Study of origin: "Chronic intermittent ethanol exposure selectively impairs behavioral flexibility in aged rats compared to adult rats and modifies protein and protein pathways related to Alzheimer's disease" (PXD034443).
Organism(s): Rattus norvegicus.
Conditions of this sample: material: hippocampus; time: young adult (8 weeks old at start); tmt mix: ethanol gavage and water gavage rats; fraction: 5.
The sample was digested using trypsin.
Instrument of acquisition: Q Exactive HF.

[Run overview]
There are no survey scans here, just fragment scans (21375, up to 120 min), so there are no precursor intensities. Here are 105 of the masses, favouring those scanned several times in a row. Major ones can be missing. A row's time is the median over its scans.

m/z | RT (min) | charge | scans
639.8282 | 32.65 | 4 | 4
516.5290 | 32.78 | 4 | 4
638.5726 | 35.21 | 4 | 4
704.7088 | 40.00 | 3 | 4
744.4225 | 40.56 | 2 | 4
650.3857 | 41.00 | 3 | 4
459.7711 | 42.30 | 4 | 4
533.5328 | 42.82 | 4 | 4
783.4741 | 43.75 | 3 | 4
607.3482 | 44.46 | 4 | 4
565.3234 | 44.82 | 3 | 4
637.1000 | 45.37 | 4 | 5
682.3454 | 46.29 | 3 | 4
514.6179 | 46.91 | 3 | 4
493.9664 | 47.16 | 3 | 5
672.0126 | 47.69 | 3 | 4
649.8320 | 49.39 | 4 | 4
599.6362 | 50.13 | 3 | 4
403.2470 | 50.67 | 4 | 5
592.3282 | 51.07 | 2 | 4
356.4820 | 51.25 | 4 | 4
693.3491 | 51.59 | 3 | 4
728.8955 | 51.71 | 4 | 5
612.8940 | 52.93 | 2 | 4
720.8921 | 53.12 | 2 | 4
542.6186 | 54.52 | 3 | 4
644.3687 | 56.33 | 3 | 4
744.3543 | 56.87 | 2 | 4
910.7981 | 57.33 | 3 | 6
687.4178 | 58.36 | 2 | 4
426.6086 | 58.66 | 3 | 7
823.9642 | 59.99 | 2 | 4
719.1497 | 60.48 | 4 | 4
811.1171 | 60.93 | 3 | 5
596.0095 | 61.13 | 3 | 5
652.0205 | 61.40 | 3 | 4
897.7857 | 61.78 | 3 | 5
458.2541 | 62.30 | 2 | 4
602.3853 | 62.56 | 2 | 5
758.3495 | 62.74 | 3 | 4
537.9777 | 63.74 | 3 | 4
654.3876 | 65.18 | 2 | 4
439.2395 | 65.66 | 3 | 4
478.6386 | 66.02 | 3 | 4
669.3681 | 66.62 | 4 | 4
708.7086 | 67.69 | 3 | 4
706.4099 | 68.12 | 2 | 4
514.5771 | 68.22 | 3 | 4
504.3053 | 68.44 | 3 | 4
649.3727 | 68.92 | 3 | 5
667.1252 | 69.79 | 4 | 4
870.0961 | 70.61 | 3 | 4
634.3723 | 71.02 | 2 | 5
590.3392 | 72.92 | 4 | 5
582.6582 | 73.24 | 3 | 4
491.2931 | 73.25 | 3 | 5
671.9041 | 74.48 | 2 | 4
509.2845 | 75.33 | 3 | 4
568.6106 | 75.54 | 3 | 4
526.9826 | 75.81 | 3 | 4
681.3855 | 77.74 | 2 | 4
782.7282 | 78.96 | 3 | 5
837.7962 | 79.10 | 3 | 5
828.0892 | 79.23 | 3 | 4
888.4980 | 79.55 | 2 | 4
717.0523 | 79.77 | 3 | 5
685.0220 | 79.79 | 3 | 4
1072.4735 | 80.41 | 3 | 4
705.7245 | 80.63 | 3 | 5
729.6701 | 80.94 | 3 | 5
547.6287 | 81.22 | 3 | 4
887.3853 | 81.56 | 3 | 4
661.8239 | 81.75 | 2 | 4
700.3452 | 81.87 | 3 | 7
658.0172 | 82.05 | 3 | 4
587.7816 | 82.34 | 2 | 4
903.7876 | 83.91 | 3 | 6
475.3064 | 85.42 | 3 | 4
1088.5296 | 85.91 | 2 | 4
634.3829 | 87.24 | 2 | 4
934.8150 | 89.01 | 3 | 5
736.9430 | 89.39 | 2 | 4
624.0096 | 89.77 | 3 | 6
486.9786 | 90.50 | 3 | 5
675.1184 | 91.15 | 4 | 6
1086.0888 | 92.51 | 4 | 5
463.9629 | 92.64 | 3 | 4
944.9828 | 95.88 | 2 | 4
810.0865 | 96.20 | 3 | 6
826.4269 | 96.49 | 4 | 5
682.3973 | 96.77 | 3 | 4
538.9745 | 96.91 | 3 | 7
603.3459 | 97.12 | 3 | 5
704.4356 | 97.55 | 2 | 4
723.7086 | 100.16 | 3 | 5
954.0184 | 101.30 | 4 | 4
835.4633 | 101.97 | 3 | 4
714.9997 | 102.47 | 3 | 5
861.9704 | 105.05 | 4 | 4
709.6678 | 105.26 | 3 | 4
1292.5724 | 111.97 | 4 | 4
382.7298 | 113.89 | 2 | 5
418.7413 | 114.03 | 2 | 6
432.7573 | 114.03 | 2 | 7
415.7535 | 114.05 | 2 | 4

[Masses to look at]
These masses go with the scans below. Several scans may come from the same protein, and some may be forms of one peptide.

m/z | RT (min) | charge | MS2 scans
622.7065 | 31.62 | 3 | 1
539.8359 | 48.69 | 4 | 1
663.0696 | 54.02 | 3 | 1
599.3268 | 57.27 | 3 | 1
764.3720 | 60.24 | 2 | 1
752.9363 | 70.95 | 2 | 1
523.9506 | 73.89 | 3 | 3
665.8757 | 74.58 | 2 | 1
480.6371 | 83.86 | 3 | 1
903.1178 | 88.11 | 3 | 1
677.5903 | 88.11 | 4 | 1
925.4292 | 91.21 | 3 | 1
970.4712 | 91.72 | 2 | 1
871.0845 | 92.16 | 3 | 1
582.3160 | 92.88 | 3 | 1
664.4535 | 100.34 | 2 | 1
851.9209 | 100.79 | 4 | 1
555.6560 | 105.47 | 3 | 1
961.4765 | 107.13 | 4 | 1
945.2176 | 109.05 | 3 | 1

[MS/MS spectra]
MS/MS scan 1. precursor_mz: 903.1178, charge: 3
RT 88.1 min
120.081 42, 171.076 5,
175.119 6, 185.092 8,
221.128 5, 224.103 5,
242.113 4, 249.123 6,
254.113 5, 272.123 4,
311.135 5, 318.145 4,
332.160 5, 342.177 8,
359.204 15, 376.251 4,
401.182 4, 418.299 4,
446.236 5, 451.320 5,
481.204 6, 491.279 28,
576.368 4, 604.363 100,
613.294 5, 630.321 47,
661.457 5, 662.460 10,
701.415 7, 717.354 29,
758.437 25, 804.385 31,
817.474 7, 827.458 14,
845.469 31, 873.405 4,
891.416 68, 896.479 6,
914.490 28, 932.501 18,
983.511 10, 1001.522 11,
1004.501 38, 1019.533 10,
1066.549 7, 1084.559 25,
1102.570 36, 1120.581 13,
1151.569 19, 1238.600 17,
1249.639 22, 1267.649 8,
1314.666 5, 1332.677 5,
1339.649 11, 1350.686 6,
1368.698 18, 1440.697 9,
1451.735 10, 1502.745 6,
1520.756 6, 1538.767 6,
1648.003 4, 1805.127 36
Top candidate: [TMTpro]-ADLPGSSSTFTTSFISSSPSSPSR
Probability correct: 99%
Matched peaks: imm(F) at 120.081, y1 at 175.119, int. SP at 185.092, int. TF-CO at 221.128, int. PGS-H2O at 224.103, int. PGS at 242.113, int. TF at 249.123, int. SSP-H2O at 254.113, int. SSP at 272.123, y3-NH3 at 342.177, y3 at 359.204, b1 at 376.251, y4 at 446.236, b2 at 491.279, a3 at 576.368, b3 at 604.363, y6-NH3 at 613.294, y6 at 630.321, b4 at 701.415, y7 at 717.354, b5 at 758.437, y8 at 804.385, a6 at 817.474, b6-H2O at 827.458, b6 at 845.469, y9-H2O at 873.405, y9 at 891.416, b7-H2O at 914.490, b7 at 932.501, b8-H2O at 1001.522, y10 at 1004.501, b8 at 1019.533, b9-H2O at 1102.570, b9 at 1120.581, y11 at 1151.569, y12 at 1238.600, b10-H2O at 1249.639, b10 at 1267.649, y13 at 1339.649, b11-H2O at 1350.686, b11 at 1368.698, y14 at 1440.697, b12-H2O at 1451.735, b13-H2O at 1538.767

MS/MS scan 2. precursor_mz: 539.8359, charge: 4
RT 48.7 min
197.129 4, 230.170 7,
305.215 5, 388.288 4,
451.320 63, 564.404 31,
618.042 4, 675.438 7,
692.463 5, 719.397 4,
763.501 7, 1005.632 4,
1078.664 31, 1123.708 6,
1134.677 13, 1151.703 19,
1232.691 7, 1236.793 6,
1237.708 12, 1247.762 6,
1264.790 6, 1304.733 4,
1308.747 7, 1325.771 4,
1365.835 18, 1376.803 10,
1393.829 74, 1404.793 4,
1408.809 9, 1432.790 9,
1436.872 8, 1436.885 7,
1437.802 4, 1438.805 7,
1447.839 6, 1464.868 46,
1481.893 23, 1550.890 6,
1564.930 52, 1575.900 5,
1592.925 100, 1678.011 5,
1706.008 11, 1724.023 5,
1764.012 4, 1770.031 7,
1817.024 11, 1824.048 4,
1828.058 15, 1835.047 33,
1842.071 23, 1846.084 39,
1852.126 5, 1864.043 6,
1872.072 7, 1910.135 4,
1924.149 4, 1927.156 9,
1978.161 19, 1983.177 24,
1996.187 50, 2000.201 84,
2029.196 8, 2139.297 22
Top candidate: [TMTpro]-RK[TMTpro]EEIEAQIK[TMTpro]
Probability correct: 99%
Matched peaks: whole tag at 305.215, y1 at 451.320, y2 at 564.404, y3-NH3 at 675.438, y3 at 692.463, y4 at 763.501, y6 at 1005.632, p++ at 1078.664, a4 at 1123.708, y7 at 1134.677, b4 at 1151.703, a5 at 1236.793, b5-NH3 at 1247.762, b5 at 1264.790, a6 at 1365.835, b6-NH3 at 1376.803, b6 at 1393.829, a7 at 1436.872, b7-NH3 at 1447.839, b7 at 1464.868, a8 at 1564.930, b8-NH3 at 1575.900, b8 at 1592.925, y9-H2O at 1678.011, b9 at 1706.008

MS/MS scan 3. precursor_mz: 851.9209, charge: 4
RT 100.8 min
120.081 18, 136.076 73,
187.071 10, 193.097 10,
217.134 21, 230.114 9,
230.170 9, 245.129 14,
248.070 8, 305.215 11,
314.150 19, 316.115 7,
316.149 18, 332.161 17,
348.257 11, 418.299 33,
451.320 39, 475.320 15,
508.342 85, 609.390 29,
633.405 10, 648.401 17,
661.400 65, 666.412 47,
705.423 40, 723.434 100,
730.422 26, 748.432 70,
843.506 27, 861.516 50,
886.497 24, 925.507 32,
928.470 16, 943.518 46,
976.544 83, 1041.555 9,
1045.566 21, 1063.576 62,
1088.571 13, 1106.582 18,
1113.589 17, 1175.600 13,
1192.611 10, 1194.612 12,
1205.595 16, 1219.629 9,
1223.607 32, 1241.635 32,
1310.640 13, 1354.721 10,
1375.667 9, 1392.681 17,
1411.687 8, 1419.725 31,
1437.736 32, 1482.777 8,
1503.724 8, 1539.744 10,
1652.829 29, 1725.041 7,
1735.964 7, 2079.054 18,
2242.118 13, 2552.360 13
Top candidate: [TMTpro]-IGWSLDSC[Carbamidomethyl]STQLGEEPFSYGYGGTGK[TMTpro]
Probability correct: 99%
Matched peaks: imm(F) at 120.081, imm(Y) at 136.076, int. GE at 187.071, int. PF-CO at 217.134, int. TQ at 230.114, int. PF at 245.129, int. SC[Carbamidomethyl] at 248.070, whole tag at 305.215, int. PFS-H2O at 314.150, int. GEE at 316.115, int. SLD at 316.149, int. PFS at 332.161, b1 at 418.299, y1 at 451.320, b2 at 475.320, y2 at 508.342, y3 at 609.390, a3 at 633.405, y4-H2O at 648.401, b3 at 661.400, y4 at 666.412, y5-H2O at 705.423, y5 at 723.434, b4-H2O at 730.422, b4 at 748.432, b5-H2O at 843.506, b5 at 861.516, y6 at 886.497, y7-H2O at 925.507, y7 at 943.518, b6 at 976.544, b7-H2O at 1045.566, b7 at 1063.576, y8-H2O at 1088.571, y8 at 1106.582, y9-H2O at 1175.600, b8-H2O at 1205.595, b8 at 1223.607, b9 at 1310.640, b10 at 1411.687, y11-H2O at 1419.725, y11 at 1437.736, b11 at 1539.744, b12 at 1652.829

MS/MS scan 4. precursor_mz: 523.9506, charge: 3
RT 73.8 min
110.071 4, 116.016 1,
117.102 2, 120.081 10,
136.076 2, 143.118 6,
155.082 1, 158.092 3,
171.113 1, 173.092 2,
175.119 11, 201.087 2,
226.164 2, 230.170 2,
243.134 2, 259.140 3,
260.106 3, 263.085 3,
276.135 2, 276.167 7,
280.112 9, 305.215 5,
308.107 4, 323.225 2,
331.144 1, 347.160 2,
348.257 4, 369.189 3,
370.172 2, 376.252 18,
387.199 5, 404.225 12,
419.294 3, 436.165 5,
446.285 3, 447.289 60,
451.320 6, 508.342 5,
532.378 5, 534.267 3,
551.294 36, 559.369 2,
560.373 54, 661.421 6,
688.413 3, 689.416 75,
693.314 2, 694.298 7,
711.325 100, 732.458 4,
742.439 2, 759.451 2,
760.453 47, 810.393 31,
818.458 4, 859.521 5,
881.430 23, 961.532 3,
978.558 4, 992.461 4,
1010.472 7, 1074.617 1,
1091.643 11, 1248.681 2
Top candidate: [TMTpro]-AALEAVC[Carbamidomethyl]FQTR
Probability correct: 99%
Matched peaks: imm(F) at 120.081, int. AV-CO at 143.118, y1-NH3 at 158.092, int. AV at 171.113, int. EA-CO at 173.092, y1 at 175.119, int. EA at 201.087, int. LE at 243.134, y2-NH3 at 259.140, int. VC[Carbamidomethyl] at 260.106, int. FQ at 276.135, y2 at 276.167, int. C[Carbamidomethyl]F-CO at 280.112, whole tag at 305.215, int. C[Carbamidomethyl]F at 308.107, int. AVC[Carbamidomethyl] at 331.144, y5-H2O++ at 347.160, a1 at 348.257, b1 at 376.252, y3-NH3 at 387.199, y3 at 404.225, a2 at 419.294, int. C[Carbamidomethyl]FQ at 436.165, b2 at 447.289, a3 at 532.378, y4-NH3 at 534.267, y4 at 551.294, b3 at 560.373, a4 at 661.421, b4 at 689.416, y5-H2O at 693.314, y5-NH3 at 694.298, y5 at 711.325, a5 at 732.458, b5-H2O at 742.439, b5 at 760.453, y6 at 810.393, b6 at 859.521, y7 at 881.430, y8-H2O at 992.461, y8 at 1010.472

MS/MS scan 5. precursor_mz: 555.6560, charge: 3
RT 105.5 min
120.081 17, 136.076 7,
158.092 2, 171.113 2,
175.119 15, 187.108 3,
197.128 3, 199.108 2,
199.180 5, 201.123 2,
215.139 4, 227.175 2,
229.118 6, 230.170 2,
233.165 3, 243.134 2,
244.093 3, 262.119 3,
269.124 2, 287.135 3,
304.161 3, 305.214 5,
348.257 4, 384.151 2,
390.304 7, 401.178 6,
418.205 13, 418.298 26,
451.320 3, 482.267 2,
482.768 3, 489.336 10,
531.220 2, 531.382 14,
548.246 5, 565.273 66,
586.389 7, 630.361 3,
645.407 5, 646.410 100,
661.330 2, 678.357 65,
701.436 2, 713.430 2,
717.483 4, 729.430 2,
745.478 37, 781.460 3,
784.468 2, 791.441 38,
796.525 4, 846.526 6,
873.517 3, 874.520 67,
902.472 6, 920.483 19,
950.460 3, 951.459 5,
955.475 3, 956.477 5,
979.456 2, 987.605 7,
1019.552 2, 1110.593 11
Top candidate: [TMTpro]-ILDVEIIFNER
Probability correct: 99%
Matched peaks: imm(F) at 120.081, y1-NH3 at 158.092, y1 at 175.119, int. II-CO at 199.180, int. LD-CO at 201.123, int. EI-CO at 215.139, int. II at 227.175, int. LD at 229.118, int. EI at 243.134, int. NE at 244.093, int. FN at 262.119, y2-NH3 at 287.135, y2 at 304.161, whole tag at 305.214, a1 at 390.304, y3-NH3 at 401.178, y3 at 418.205, b1 at 418.298, b2 at 531.382, y4-NH3 at 548.246, y4 at 565.273, b3 at 646.410, y5-NH3 at 661.330, y5 at 678.357, a4 at 717.483, b4 at 745.478, y6 at 791.441, a5 at 846.526, b5 at 874.520, y7-H2O at 902.472, y7 at 920.483, b6 at 987.605, y8 at 1019.552

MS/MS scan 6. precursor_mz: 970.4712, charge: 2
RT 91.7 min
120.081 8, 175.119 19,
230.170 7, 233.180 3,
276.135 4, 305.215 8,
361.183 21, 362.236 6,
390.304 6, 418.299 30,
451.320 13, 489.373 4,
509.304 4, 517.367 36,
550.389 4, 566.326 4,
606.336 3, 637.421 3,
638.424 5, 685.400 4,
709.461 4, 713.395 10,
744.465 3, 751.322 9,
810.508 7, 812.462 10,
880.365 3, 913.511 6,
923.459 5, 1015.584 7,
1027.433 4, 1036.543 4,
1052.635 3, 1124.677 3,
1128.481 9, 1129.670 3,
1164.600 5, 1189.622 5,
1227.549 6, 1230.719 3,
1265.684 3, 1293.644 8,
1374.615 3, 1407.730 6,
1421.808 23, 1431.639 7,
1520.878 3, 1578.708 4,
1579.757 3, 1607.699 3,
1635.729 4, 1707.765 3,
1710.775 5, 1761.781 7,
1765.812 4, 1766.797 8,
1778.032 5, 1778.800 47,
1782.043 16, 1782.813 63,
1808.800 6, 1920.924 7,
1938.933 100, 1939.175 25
Top candidate: [TMTpro]-GFGFVTFETSSDADR
Probability correct: 99%
Matched peaks: imm(F) at 120.081, y1 at 175.119, whole tag at 305.215, y3 at 361.183, b1 at 362.236, b2 at 509.304, b3 at 566.326, a4 at 685.400, b4 at 713.395, y7 at 751.322, b5 at 812.462, y8 at 880.365, b6 at 913.511, y9 at 1027.433, y10 at 1128.481, b8 at 1189.622, y11 at 1227.549, y12 at 1374.615, y13 at 1431.639, y14 at 1578.708, b12 at 1579.757, b14 at 1765.812

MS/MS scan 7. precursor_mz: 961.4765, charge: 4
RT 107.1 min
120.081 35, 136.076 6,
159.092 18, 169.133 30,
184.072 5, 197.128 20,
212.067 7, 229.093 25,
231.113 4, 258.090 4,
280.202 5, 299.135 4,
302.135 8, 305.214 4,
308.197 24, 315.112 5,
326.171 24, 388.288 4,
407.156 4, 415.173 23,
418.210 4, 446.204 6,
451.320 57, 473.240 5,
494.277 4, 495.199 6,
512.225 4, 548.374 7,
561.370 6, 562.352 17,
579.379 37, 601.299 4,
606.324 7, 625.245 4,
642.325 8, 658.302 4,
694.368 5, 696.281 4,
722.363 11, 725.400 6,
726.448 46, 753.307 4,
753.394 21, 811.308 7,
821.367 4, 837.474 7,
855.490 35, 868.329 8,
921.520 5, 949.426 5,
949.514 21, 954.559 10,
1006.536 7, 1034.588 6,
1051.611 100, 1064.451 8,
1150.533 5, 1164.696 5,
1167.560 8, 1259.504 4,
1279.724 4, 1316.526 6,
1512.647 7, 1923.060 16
Top candidate: NNWPPLPSNFPVGPC[Carbamidomethyl]FYQDFSVDIPVEFQK[TMTpro]
Probability correct: 90%
Matched peaks: imm(F) at 120.081, imm(Y) at 136.076, imm(W) at 159.092, int. PV-CO at 169.133, int. PV at 197.128, b2-NH3 at 212.067, b2 at 229.093, int. PC[Carbamidomethyl] at 258.090, int. PSN at 299.135, int. SVD at 302.135, whole tag at 305.214, int. PPL at 308.197, int. GPC[Carbamidomethyl] at 315.112, int. DIP at 326.171, int. YQD at 407.156, b3 at 415.173, int. PSNF at 446.204, y1 at 451.320, int. PVEF at 473.240, int. WPPL at 494.277, b4-NH3 at 495.199, b4 at 512.225, y2-H2O at 561.370, y2-NH3 at 562.352, y2 at 579.379, int. PVEFQ at 601.299, int. PPLPSN at 606.324, int. PSNFPV at 642.325, int. PVGPC[Carbamidomethyl]F at 658.302, a6 at 694.368, int. PC[Carbamidomethyl]FYQ at 696.281, b6 at 722.363, y3 at 726.448, int. PC[Carbamidomethyl]FYQD at 811.308, y4-H2O at 837.474, y4 at 855.490, y5 at 954.559, y6-NH3 at 1034.588, y6 at 1051.611, b10-NH3 at 1150.533, y7 at 1164.696, b10 at 1167.560, y8 at 1279.724

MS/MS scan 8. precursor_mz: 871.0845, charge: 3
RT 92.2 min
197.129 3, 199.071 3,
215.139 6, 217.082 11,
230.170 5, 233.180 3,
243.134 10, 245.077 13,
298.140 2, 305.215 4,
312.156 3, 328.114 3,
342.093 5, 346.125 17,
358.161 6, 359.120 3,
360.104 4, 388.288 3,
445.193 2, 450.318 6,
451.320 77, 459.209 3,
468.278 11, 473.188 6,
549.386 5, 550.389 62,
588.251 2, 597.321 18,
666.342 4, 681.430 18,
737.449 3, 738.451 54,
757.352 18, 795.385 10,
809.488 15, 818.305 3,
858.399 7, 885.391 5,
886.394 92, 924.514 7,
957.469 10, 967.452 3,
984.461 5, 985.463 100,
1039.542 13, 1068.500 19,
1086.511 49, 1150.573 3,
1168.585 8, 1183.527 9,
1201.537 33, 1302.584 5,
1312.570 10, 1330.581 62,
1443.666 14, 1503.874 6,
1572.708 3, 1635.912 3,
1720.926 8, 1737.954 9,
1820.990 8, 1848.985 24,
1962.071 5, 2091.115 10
Top candidate: [TMTpro]-YEC[Carbamidomethyl]EVTN[Deamidated]ELEDDAGMVK[TMTpro]
Probability correct: 99%
Matched peaks: int. TN[Deamidated]-H2O at 199.071, int. EL-CO at 215.139, int. TN[Deamidated] at 217.082, int. EL at 243.134, int. N[Deamidated]E at 245.077, whole tag at 305.215, int. TN[Deamidated]E-H2O at 328.114, int. EDD-H2O at 342.093, int. TN[Deamidated]E at 346.125, int. N[Deamidated]EL at 358.161, int. DDAG at 359.120, int. EDD at 360.104, int. EVTN[Deamidated] at 445.193, y1 at 451.320, int. TN[Deamidated]EL at 459.209, b1 at 468.278, int. LEDD at 473.188, y2 at 550.389, b2 at 597.321, y3 at 681.430, y4 at 738.451, b3 at 757.352, y5 at 809.488, a4 at 858.399, b4 at 886.394, y6 at 924.514, a5 at 957.469, b5-H2O at 967.452, b5 at 985.463, y7 at 1039.542, b6-H2O at 1068.500, b6 at 1086.511, y8-H2O at 1150.573, y8 at 1168.585, b7-H2O at 1183.527, b7 at 1201.537, a8 at 1302.584, b8-H2O at 1312.570, b8 at 1330.581, b9 at 1443.666, b10 at 1572.708

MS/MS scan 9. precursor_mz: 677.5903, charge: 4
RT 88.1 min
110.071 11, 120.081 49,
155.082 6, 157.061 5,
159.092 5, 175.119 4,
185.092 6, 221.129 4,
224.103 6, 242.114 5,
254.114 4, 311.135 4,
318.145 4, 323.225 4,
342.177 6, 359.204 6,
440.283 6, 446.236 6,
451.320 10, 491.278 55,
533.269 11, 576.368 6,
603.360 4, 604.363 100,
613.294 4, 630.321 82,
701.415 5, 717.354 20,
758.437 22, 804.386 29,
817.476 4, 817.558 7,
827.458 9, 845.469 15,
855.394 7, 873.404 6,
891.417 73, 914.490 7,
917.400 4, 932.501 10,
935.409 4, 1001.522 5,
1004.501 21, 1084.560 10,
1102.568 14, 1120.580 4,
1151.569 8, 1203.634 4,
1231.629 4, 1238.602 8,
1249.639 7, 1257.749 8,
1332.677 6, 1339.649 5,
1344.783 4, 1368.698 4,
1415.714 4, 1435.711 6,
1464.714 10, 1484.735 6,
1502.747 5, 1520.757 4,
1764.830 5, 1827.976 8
The same neutral mass as scan 1, at another charge and at about the same time. The peaks in common include that scan's y6, y7, y8, y9, y10, y11, y12 and y13.
Top candidate: [TMTpro]-ADLPGSSSTFTTSFISSSPSSPSR
Probability correct: 99%
Matched peaks: imm(F) at 120.081, int. PG at 155.082, y1 at 175.119, int. SP at 185.092, int. PGS-H2O at 224.103, int. PGS at 242.114, y3-NH3 at 342.177, y3 at 359.204, y4 at 446.236, b2 at 491.278, y5 at 533.269, a3 at 576.368, b3 at 604.363, y6-NH3 at 613.294, y6 at 630.321, b4 at 701.415, y7 at 717.354, b5 at 758.437, y8 at 804.386, a6 at 817.476, b6-H2O at 827.458, b6 at 845.469, y9-H2O at 873.404, y9 at 891.417, b7-H2O at 914.490, b7 at 932.501, b8-H2O at 1001.522, y10 at 1004.501, b9-H2O at 1102.568, b9 at 1120.580, y11 at 1151.569, y12 at 1238.602, b10-H2O at 1249.639, y13 at 1339.649, b11 at 1368.698

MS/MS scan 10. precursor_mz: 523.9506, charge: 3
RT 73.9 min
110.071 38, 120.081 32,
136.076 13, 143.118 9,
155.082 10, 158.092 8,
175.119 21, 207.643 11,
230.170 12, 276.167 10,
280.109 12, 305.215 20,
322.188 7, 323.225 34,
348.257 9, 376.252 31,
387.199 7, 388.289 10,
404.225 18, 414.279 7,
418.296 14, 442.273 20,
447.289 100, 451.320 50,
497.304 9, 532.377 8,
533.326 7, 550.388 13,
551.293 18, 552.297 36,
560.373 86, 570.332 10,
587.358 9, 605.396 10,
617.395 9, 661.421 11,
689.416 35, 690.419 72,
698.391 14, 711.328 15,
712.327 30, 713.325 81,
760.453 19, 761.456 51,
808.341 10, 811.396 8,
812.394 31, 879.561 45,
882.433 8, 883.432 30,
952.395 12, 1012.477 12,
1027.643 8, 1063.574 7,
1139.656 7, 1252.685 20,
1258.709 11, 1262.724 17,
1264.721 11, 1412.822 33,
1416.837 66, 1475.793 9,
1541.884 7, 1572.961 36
Same precursor as scan 4 and at about the same time. The peaks in common include scan 4's b3, b4, b5, y1, y2, y3, y4 and y5.
Top candidate: [TMTpro]-AALEAVC[Carbamidomethyl]FQTR
Probability correct: 99%
Matched peaks: imm(F) at 120.081, y1-NH3 at 158.092, y1 at 175.119, y2 at 276.167, whole tag at 305.215, a1 at 348.257, b1 at 376.252, y3-NH3 at 387.199, y3 at 404.225, b2 at 447.289, a3 at 532.377, y4 at 551.293, b3 at 560.373, a4 at 661.421, b4 at 689.416, y5 at 711.328, b5 at 760.453

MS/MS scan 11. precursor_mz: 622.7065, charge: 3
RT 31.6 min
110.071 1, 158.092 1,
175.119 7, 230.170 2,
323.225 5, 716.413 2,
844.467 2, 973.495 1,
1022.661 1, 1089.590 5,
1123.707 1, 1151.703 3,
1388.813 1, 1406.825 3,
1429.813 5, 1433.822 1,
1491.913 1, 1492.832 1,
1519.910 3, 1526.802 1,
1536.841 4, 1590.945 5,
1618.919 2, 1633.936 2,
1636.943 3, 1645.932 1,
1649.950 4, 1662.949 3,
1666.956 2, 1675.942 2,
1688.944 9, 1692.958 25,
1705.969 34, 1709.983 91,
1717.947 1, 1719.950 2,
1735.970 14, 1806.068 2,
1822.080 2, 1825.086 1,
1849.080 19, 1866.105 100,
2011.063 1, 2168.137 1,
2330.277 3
Top candidate: [TMTpro]-RK[TMTpro]EEPASLATR
Probability correct: 90%
Matched peaks: y1-NH3 at 158.092, y1 at 175.119, y9 at 973.495, b3 at 1022.661, a4 at 1123.707, b4 at 1151.703, b7-H2O at 1388.813, b7 at 1406.825, a8 at 1491.913, b8 at 1519.910, b9 at 1590.945, p at 1866.105

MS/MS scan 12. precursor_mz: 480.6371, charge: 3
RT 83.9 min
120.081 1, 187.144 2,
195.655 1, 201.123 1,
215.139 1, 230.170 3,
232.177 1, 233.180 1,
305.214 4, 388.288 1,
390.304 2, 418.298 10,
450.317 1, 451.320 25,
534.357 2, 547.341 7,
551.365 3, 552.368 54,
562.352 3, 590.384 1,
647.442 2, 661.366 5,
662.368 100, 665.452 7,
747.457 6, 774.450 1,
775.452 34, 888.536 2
Top candidate: [TMTpro]-IEDLITK[TMTpro]
Probability correct: 70%
Other contenders: [TMTpro]-IEDIITK[TMTpro] (confidence 15%); [TMTpro]-LEDLLTK[TMTpro] (confidence 15%)
Mass alone cannot separate the I and L versions.
Matched peaks (top candidate): int. IT-CO at 187.144, int. IT at 215.139, whole tag at 305.214, a1 at 390.304, b1 at 418.298, y1 at 451.320, y2-H2O at 534.357, b2 at 547.341, y2 at 552.368, y3-H2O at 647.442, b3 at 662.368, y3 at 665.452, a4 at 747.457, b4 at 775.452, b5 at 888.536

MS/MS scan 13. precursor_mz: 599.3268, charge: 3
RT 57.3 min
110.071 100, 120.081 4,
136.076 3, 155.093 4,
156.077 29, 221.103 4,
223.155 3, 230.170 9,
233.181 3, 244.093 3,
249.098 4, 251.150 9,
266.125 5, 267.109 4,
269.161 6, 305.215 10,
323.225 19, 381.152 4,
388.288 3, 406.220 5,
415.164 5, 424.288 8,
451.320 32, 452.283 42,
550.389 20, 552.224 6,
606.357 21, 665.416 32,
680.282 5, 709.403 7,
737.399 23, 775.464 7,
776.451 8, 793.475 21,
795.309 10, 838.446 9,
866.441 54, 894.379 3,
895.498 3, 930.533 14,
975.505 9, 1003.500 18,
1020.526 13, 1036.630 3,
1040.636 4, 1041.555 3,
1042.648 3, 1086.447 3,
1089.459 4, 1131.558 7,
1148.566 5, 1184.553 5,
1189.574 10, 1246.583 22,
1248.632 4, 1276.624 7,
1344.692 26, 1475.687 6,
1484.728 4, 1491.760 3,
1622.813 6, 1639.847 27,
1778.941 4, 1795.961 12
Top candidate: [TMTpro]-FPGMEHQDVK[TMTpro]
Probability correct: 99%
Matched peaks: imm(H) at 110.071, imm(F) at 120.081, int. QD at 244.093, int. EH-H2O at 249.098, int. HQ at 266.125, int. EH at 267.109, whole tag at 305.215, int. HQD at 381.152, int. PGME at 415.164, a1 at 424.288, y1 at 451.320, b1 at 452.283, y2 at 550.389, int. PGMEH at 552.224, b3 at 606.357, y3 at 665.416, int. PGMEHQ at 680.282, a4 at 709.403, b4 at 737.399, y4-H2O at 775.464, y4-NH3 at 776.451, y4 at 793.475, a5 at 838.446, b5 at 866.441, y5 at 930.533, a6 at 975.505, b6 at 1003.500, b7 at 1131.558, b8 at 1246.583, y9 at 1344.692, p at 1795.961

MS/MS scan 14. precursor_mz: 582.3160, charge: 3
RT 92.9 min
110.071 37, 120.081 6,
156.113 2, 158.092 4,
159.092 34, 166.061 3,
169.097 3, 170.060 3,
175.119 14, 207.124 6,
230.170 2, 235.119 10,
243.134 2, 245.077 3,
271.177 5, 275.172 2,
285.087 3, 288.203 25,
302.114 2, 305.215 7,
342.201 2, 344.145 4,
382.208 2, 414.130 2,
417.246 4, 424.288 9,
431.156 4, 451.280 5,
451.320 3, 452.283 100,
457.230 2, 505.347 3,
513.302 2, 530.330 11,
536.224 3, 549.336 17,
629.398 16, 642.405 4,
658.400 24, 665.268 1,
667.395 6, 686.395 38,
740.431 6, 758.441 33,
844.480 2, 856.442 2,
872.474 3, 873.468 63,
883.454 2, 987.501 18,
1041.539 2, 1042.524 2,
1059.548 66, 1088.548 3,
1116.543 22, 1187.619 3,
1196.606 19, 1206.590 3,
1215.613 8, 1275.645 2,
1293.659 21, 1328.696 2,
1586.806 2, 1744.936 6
Top candidate: [TMTpro]-FPHWDEVLELR
Probability correct: 99%
Matched peaks: imm(H) at 110.071, imm(F) at 120.081, y1-NH3 at 158.092, imm(W) at 159.092, y1 at 175.119, int. PH-CO at 207.124, int. PH at 235.119, int. LE at 243.134, int. DE at 245.077, y2-NH3 at 271.177, y2 at 288.203, int. WD at 302.114, whole tag at 305.215, int. EVL at 342.201, int. DEV at 344.145, y3 at 417.246, a1 at 424.288, int. WDE at 431.156, b1 at 452.283, int. DEVL at 457.230, y4-NH3 at 513.302, y4 at 530.330, int. PHWD at 536.224, b2 at 549.336, y5 at 629.398, a3 at 658.400, int. PHWDE at 665.268, b3 at 686.395, y6-H2O at 740.431, y6 at 758.441, a4 at 844.480, y7-NH3 at 856.442, b4 at 872.474, y7 at 873.468, b5 at 987.501, y8-H2O at 1041.539, y8-NH3 at 1042.524, y8 at 1059.548, a6 at 1088.548, b6 at 1116.543, a7 at 1187.619, y9 at 1196.606, b7 at 1215.613, y10-H2O at 1275.645, y10 at 1293.659, b8 at 1328.696, p at 1744.936

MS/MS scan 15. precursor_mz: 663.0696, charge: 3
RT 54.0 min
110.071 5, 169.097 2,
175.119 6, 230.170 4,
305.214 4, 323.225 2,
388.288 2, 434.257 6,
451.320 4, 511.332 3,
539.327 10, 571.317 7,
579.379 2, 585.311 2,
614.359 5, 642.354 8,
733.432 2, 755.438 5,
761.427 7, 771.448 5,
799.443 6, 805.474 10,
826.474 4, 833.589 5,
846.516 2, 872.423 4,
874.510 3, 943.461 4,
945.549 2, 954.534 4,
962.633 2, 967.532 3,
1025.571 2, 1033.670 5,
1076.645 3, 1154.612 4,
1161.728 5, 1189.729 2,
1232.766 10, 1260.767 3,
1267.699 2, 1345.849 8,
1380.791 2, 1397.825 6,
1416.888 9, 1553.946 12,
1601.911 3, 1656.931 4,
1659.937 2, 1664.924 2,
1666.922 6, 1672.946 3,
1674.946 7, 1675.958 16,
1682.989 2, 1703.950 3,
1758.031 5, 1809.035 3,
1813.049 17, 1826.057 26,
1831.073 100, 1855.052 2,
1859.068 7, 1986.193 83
Top candidate: [TMTpro]-EHALAQAELLK[TMTpro]R
Probability correct: 99%
Matched peaks: imm(H) at 110.071, y1 at 175.119, whole tag at 305.214, b1 at 434.257, b2 at 571.317, a3 at 614.359, b3 at 642.354, b4 at 755.438, b5 at 826.474, y4 at 833.589, b6 at 954.534, y5 at 962.633, b7 at 1025.571, y6 at 1033.670, b8 at 1154.612, y7 at 1161.728, y8 at 1232.766, b9 at 1267.699, y9 at 1345.849, b10 at 1380.791, y10 at 1416.888, y11 at 1553.946

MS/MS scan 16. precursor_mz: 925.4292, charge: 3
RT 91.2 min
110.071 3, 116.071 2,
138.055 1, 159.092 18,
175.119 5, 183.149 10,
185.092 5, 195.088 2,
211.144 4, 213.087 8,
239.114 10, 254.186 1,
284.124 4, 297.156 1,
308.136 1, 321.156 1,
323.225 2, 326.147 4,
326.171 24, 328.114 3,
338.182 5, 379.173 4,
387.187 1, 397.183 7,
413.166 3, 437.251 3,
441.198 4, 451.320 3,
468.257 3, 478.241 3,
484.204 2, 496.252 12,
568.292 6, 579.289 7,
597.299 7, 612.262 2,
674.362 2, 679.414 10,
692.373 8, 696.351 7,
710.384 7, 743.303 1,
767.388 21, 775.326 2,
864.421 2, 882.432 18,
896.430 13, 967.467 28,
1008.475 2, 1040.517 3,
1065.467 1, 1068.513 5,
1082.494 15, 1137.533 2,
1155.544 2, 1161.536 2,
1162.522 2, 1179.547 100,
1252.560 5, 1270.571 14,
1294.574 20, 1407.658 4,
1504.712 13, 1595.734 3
Top candidate: THSAVTLGDWSDPLDPDAEAQMVYR
Probability correct: 99%
Matched peaks: imm(H) at 110.071, imm(W) at 159.092, y1 at 175.119, int. PL-CO at 183.149, int. DP-CO at 185.092, int. PL at 211.144, int. DP at 213.087, b2 at 239.114, int. PDA at 284.124, b3-H2O at 308.136, y2-NH3 at 321.156, b3 at 326.147, int. DPL at 326.171, int. DPD at 328.114, y2 at 338.182, b4-H2O at 379.173, int. TLGD at 387.187, b4 at 397.183, int. PDAE at 413.166, y3 at 437.251, int. DPLD at 441.198, a5 at 468.257, b5-H2O at 478.241, int. PDAEA at 484.204, b5 at 496.252, y4 at 568.292, b6-H2O at 579.289, b6 at 597.299, int. PDAEAQ at 612.262, b7-H2O at 692.373, y5 at 696.351, b7 at 710.384, y6 at 767.388, b9-H2O at 864.421, b9 at 882.432, y7 at 896.430, y8 at 967.467, a10 at 1040.517, y9-NH3 at 1065.467, b10 at 1068.513, y9 at 1082.494, b11-H2O at 1137.533, b11 at 1155.544, y10-H2O at 1161.536, y10-NH3 at 1162.522, y10 at 1179.547, b12-H2O at 1252.560, b12 at 1270.571, y11 at 1294.574, y12 at 1407.658, y13 at 1504.712, b15 at 1595.734

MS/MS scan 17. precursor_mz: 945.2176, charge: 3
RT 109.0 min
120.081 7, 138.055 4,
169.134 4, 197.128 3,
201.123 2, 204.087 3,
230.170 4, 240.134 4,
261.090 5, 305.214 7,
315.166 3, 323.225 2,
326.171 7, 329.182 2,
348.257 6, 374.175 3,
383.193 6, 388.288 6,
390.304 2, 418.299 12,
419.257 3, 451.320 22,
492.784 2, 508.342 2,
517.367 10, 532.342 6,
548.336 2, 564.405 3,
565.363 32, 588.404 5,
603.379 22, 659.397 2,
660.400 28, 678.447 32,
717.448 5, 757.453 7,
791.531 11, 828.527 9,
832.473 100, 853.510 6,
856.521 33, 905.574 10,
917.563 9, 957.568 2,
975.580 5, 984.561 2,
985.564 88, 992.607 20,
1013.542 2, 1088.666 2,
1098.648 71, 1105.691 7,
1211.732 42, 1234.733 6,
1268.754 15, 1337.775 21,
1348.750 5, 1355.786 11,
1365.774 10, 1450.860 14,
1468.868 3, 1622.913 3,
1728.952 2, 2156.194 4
Top candidate: [TMTpro]-NLAGPVEIIGSIMEISNLLNK[TMTpro]
Probability correct: 99%
Matched peaks: int. PV-CO at 169.134, int. PV at 197.128, int. SI at 201.123, int. ME at 261.090, whole tag at 305.214, int. ISN at 315.166, int. PVE at 326.171, int. IME at 374.175, int. GPVE at 383.193, b1 at 419.257, y1 at 451.320, b2 at 532.342, y2-NH3 at 548.336, y2 at 565.363, b3 at 603.379, b4 at 660.400, y3 at 678.447, b5 at 757.453, y4 at 791.531, a6 at 828.527, b6 at 856.521, y5 at 905.574, a7 at 957.568, y6-NH3 at 975.580, b7 at 985.564, y6 at 992.607, y7-NH3 at 1088.666, b8 at 1098.648, y7 at 1105.691, b9 at 1211.732, y8 at 1234.733, b10 at 1268.754, b11-H2O at 1337.775, y9-NH3 at 1348.750, b11 at 1355.786, y9 at 1365.774, b12-H2O at 1450.860, b12 at 1468.868, y12 at 1622.913, b14 at 1728.952, b18 at 2156.194

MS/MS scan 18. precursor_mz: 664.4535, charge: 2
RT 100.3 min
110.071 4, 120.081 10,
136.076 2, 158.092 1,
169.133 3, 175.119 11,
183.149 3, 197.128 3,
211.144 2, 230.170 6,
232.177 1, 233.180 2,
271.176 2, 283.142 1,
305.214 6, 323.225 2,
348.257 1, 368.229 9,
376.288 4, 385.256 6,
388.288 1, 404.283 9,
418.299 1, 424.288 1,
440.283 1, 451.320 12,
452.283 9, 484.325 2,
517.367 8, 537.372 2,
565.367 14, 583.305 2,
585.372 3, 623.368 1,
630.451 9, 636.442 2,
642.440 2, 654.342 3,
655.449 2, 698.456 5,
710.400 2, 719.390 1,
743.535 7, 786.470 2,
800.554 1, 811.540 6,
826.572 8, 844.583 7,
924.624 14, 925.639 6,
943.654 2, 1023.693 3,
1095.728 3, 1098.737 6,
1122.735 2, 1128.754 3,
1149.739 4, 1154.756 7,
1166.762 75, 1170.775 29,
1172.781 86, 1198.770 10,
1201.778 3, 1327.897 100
Top candidate: [TMTpro]-VLILTVPLR
Probability correct: 99%
Matched peaks: y1-NH3 at 158.092, y1 at 175.119, y2-NH3 at 271.176, whole tag at 305.214, y3-NH3 at 368.229, a1 at 376.288, y3 at 385.256, b1 at 404.283, y4 at 484.325, b2 at 517.367, y5 at 585.372, b3 at 630.451, p-H2O++ at 655.449, y6 at 698.456, b4 at 743.535, y7 at 811.540, b5-H2O at 826.572, b5 at 844.583, y8 at 924.624, b6-H2O at 925.639, b6 at 943.654, p at 1327.897

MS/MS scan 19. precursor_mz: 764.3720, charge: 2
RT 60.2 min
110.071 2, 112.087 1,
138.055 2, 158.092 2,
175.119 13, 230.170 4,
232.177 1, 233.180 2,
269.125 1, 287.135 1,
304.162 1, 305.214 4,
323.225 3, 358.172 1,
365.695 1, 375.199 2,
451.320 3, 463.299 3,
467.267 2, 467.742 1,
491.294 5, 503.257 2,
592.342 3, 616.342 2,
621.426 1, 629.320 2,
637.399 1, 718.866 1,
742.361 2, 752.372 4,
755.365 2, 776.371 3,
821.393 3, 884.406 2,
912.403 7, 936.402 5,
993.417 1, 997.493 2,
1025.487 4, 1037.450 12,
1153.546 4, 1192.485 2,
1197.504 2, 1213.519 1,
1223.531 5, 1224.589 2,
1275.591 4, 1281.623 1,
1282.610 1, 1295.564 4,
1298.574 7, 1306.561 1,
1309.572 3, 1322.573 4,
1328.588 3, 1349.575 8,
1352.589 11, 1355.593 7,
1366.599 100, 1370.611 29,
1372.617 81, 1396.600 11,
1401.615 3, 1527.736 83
Top candidate: [TMTpro]-WTC[Carbamidomethyl]C[Carbamidomethyl]LQAER
Probability correct: 99%
Matched peaks: imm(R-NH3) at 112.087, y1-NH3 at 158.092, y1 at 175.119, y2-NH3 at 287.135, y2 at 304.162, whole tag at 305.214, y3-NH3 at 358.172, y3 at 375.199, a1 at 463.299, b1 at 491.294, y4 at 503.257, b2 at 592.342, y5 at 616.342, b3 at 752.372, p-H2O++ at 755.365, y6 at 776.371, a4 at 884.406, b4 at 912.403, y7 at 936.402, a5 at 997.493, b5 at 1025.487, y8 at 1037.450, b6 at 1153.546, b7 at 1224.589, p at 1527.736

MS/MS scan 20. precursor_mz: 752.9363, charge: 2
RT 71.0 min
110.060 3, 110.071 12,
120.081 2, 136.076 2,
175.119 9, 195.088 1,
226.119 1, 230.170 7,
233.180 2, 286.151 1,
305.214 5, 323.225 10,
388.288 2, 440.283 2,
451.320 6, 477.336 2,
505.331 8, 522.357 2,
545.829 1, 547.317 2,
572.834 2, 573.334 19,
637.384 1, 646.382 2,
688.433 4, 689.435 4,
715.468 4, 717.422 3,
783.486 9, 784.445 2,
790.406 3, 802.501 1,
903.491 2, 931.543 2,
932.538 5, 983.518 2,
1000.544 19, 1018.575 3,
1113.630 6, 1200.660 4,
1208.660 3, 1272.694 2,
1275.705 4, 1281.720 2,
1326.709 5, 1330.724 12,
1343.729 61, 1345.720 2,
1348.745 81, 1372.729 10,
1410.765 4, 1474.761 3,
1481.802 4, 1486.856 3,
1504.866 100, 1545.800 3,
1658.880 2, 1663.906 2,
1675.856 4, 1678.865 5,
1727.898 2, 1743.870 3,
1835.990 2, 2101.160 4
Top candidate: [TMTpro]-SLPISESLAQR
Probability correct: 90%
Matched peaks: y1 at 175.119, y2-NH3 at 286.151, whole tag at 305.214, a2 at 477.336, b2 at 505.331, b4 at 715.468, y7 at 790.406, b5 at 802.501, y8 at 903.491, b6 at 931.543, y9-NH3 at 983.518, y9 at 1000.544, b7 at 1018.575, y10 at 1113.630, p at 1504.866

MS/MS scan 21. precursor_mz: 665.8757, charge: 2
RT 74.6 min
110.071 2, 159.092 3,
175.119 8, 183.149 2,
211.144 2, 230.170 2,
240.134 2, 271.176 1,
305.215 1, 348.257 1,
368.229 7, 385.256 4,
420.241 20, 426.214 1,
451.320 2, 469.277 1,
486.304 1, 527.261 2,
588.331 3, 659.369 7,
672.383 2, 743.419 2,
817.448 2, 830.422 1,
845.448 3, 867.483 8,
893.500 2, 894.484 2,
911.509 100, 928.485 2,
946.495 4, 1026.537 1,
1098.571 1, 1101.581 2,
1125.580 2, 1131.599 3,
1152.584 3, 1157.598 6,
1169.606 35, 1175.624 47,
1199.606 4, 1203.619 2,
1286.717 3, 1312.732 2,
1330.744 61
Top candidate: [TMTpro]-DPAAWTPLR
Probability correct: 99%
Matched peaks: imm(W) at 159.092, y1 at 175.119, int. PL-CO at 183.149, int. PL at 211.144, int. PAA at 240.134, y2-NH3 at 271.176, whole tag at 305.215, y3-NH3 at 368.229, y3 at 385.256, b1 at 420.241, int. PAAW at 426.214, y4-NH3 at 469.277, y4 at 486.304, int. PAAWT at 527.261, b3 at 588.331, b4 at 659.369, y5 at 672.383, y6 at 743.419, a5 at 817.448, b5 at 845.448, y8-H2O at 893.500, y8-NH3 at 894.484, y8 at 911.509, b6-H2O at 928.485, b6 at 946.495, p at 1330.744

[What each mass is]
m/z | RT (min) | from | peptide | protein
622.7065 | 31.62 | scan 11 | [TMTpro]-RK[TMTpro]EEPASLATR | Rasal1
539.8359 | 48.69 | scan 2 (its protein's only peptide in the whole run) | [TMTpro]-RK[TMTpro]EEIEAQIK[TMTpro] | Psmd9 (rests on one peptide)
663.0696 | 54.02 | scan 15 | [TMTpro]-EHALAQAELLK[TMTpro]R | Scamp1
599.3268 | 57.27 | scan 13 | [TMTpro]-FPGMEHQDVK[TMTpro] | Rasal1
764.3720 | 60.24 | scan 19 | [TMTpro]-WTC[Carbamidomethyl]C[Carbamidomethyl]LQAER | Rasal1
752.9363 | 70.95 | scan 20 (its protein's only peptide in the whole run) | [TMTpro]-SLPISESLAQR | Ptcd3 (rests on one peptide)
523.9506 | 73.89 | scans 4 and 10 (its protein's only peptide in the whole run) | [TMTpro]-AALEAVC[Carbamidomethyl]FQTR | Gk (rests on one peptide)
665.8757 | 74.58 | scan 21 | [TMTpro]-DPAAWTPLR | Hapln4
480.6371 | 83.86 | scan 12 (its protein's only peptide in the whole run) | [TMTpro]-IEDLITK[TMTpro] (I or L uncertain) | Trip4 (rests on one peptide)
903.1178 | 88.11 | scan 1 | [TMTpro]-ADLPGSSSTFTTSFISSSPSSPSR | Sorbs2
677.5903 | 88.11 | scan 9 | [TMTpro]-ADLPGSSSTFTTSFISSSPSSPSR | Sorbs2
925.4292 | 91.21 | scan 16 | THSAVTLGDWSDPLDPDAEAQMVYR | Rasal1
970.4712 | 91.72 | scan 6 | [TMTpro]-GFGFVTFETSSDADR | a variant or close relative of Rbfox1
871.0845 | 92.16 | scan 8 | [TMTpro]-YEC[Carbamidomethyl]EVTN[Deamidated]ELEDDAGMVK[TMTpro] | Hapln4
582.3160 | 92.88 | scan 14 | [TMTpro]-FPHWDEVLELR | Rasal1
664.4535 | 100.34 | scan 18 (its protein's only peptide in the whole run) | [TMTpro]-VLILTVPLR | Slc4a1 (rests on one peptide)
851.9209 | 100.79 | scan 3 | [TMTpro]-IGWSLDSC[Carbamidomethyl]STQLGEEPFSYGYGGTGK[TMTpro] | Hnrnpul1
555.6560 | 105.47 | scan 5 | [TMTpro]-ILDVEIIFNER | Rbfox1
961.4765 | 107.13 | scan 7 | NNWPPLPSNFPVGPC[Carbamidomethyl]FYQDFSVDIPVEFQK[TMTpro] | Scamp1
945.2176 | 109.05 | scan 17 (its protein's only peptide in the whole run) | [TMTpro]-NLAGPVEIIGSIMEISNLLNK[TMTpro] | Sh3pxd2a (rests on one peptide)

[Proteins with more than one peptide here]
- Scans 5 and 6: 2 peptides of RNA binding protein fox-1 homolog 1 (Rbfox1, A0A8I5ZK82) or of its close relatives.
- Scans 7 and 15: 2 peptides of Secretory carrier-associated membrane protein 1 (Scamp1, P56603). These scans cover residues 79-90 and 118-147 of its 338 residues.
- Scans 8 and 21: 2 peptides of Hyaluronan and proteoglycan link protein 4 (Hapln4, A0ABK0LGA2). These scans cover residues 251-267 and 500-508 of its 509 residues.
- Scans 11, 13, 14, 16 and 19: 5 peptides of RAS protein activator like 1 (Rasal1, D3ZHY9). These scans cover residues 177-187, 451-460, 575-585, 691-699 and 707-731 of its 801 residues.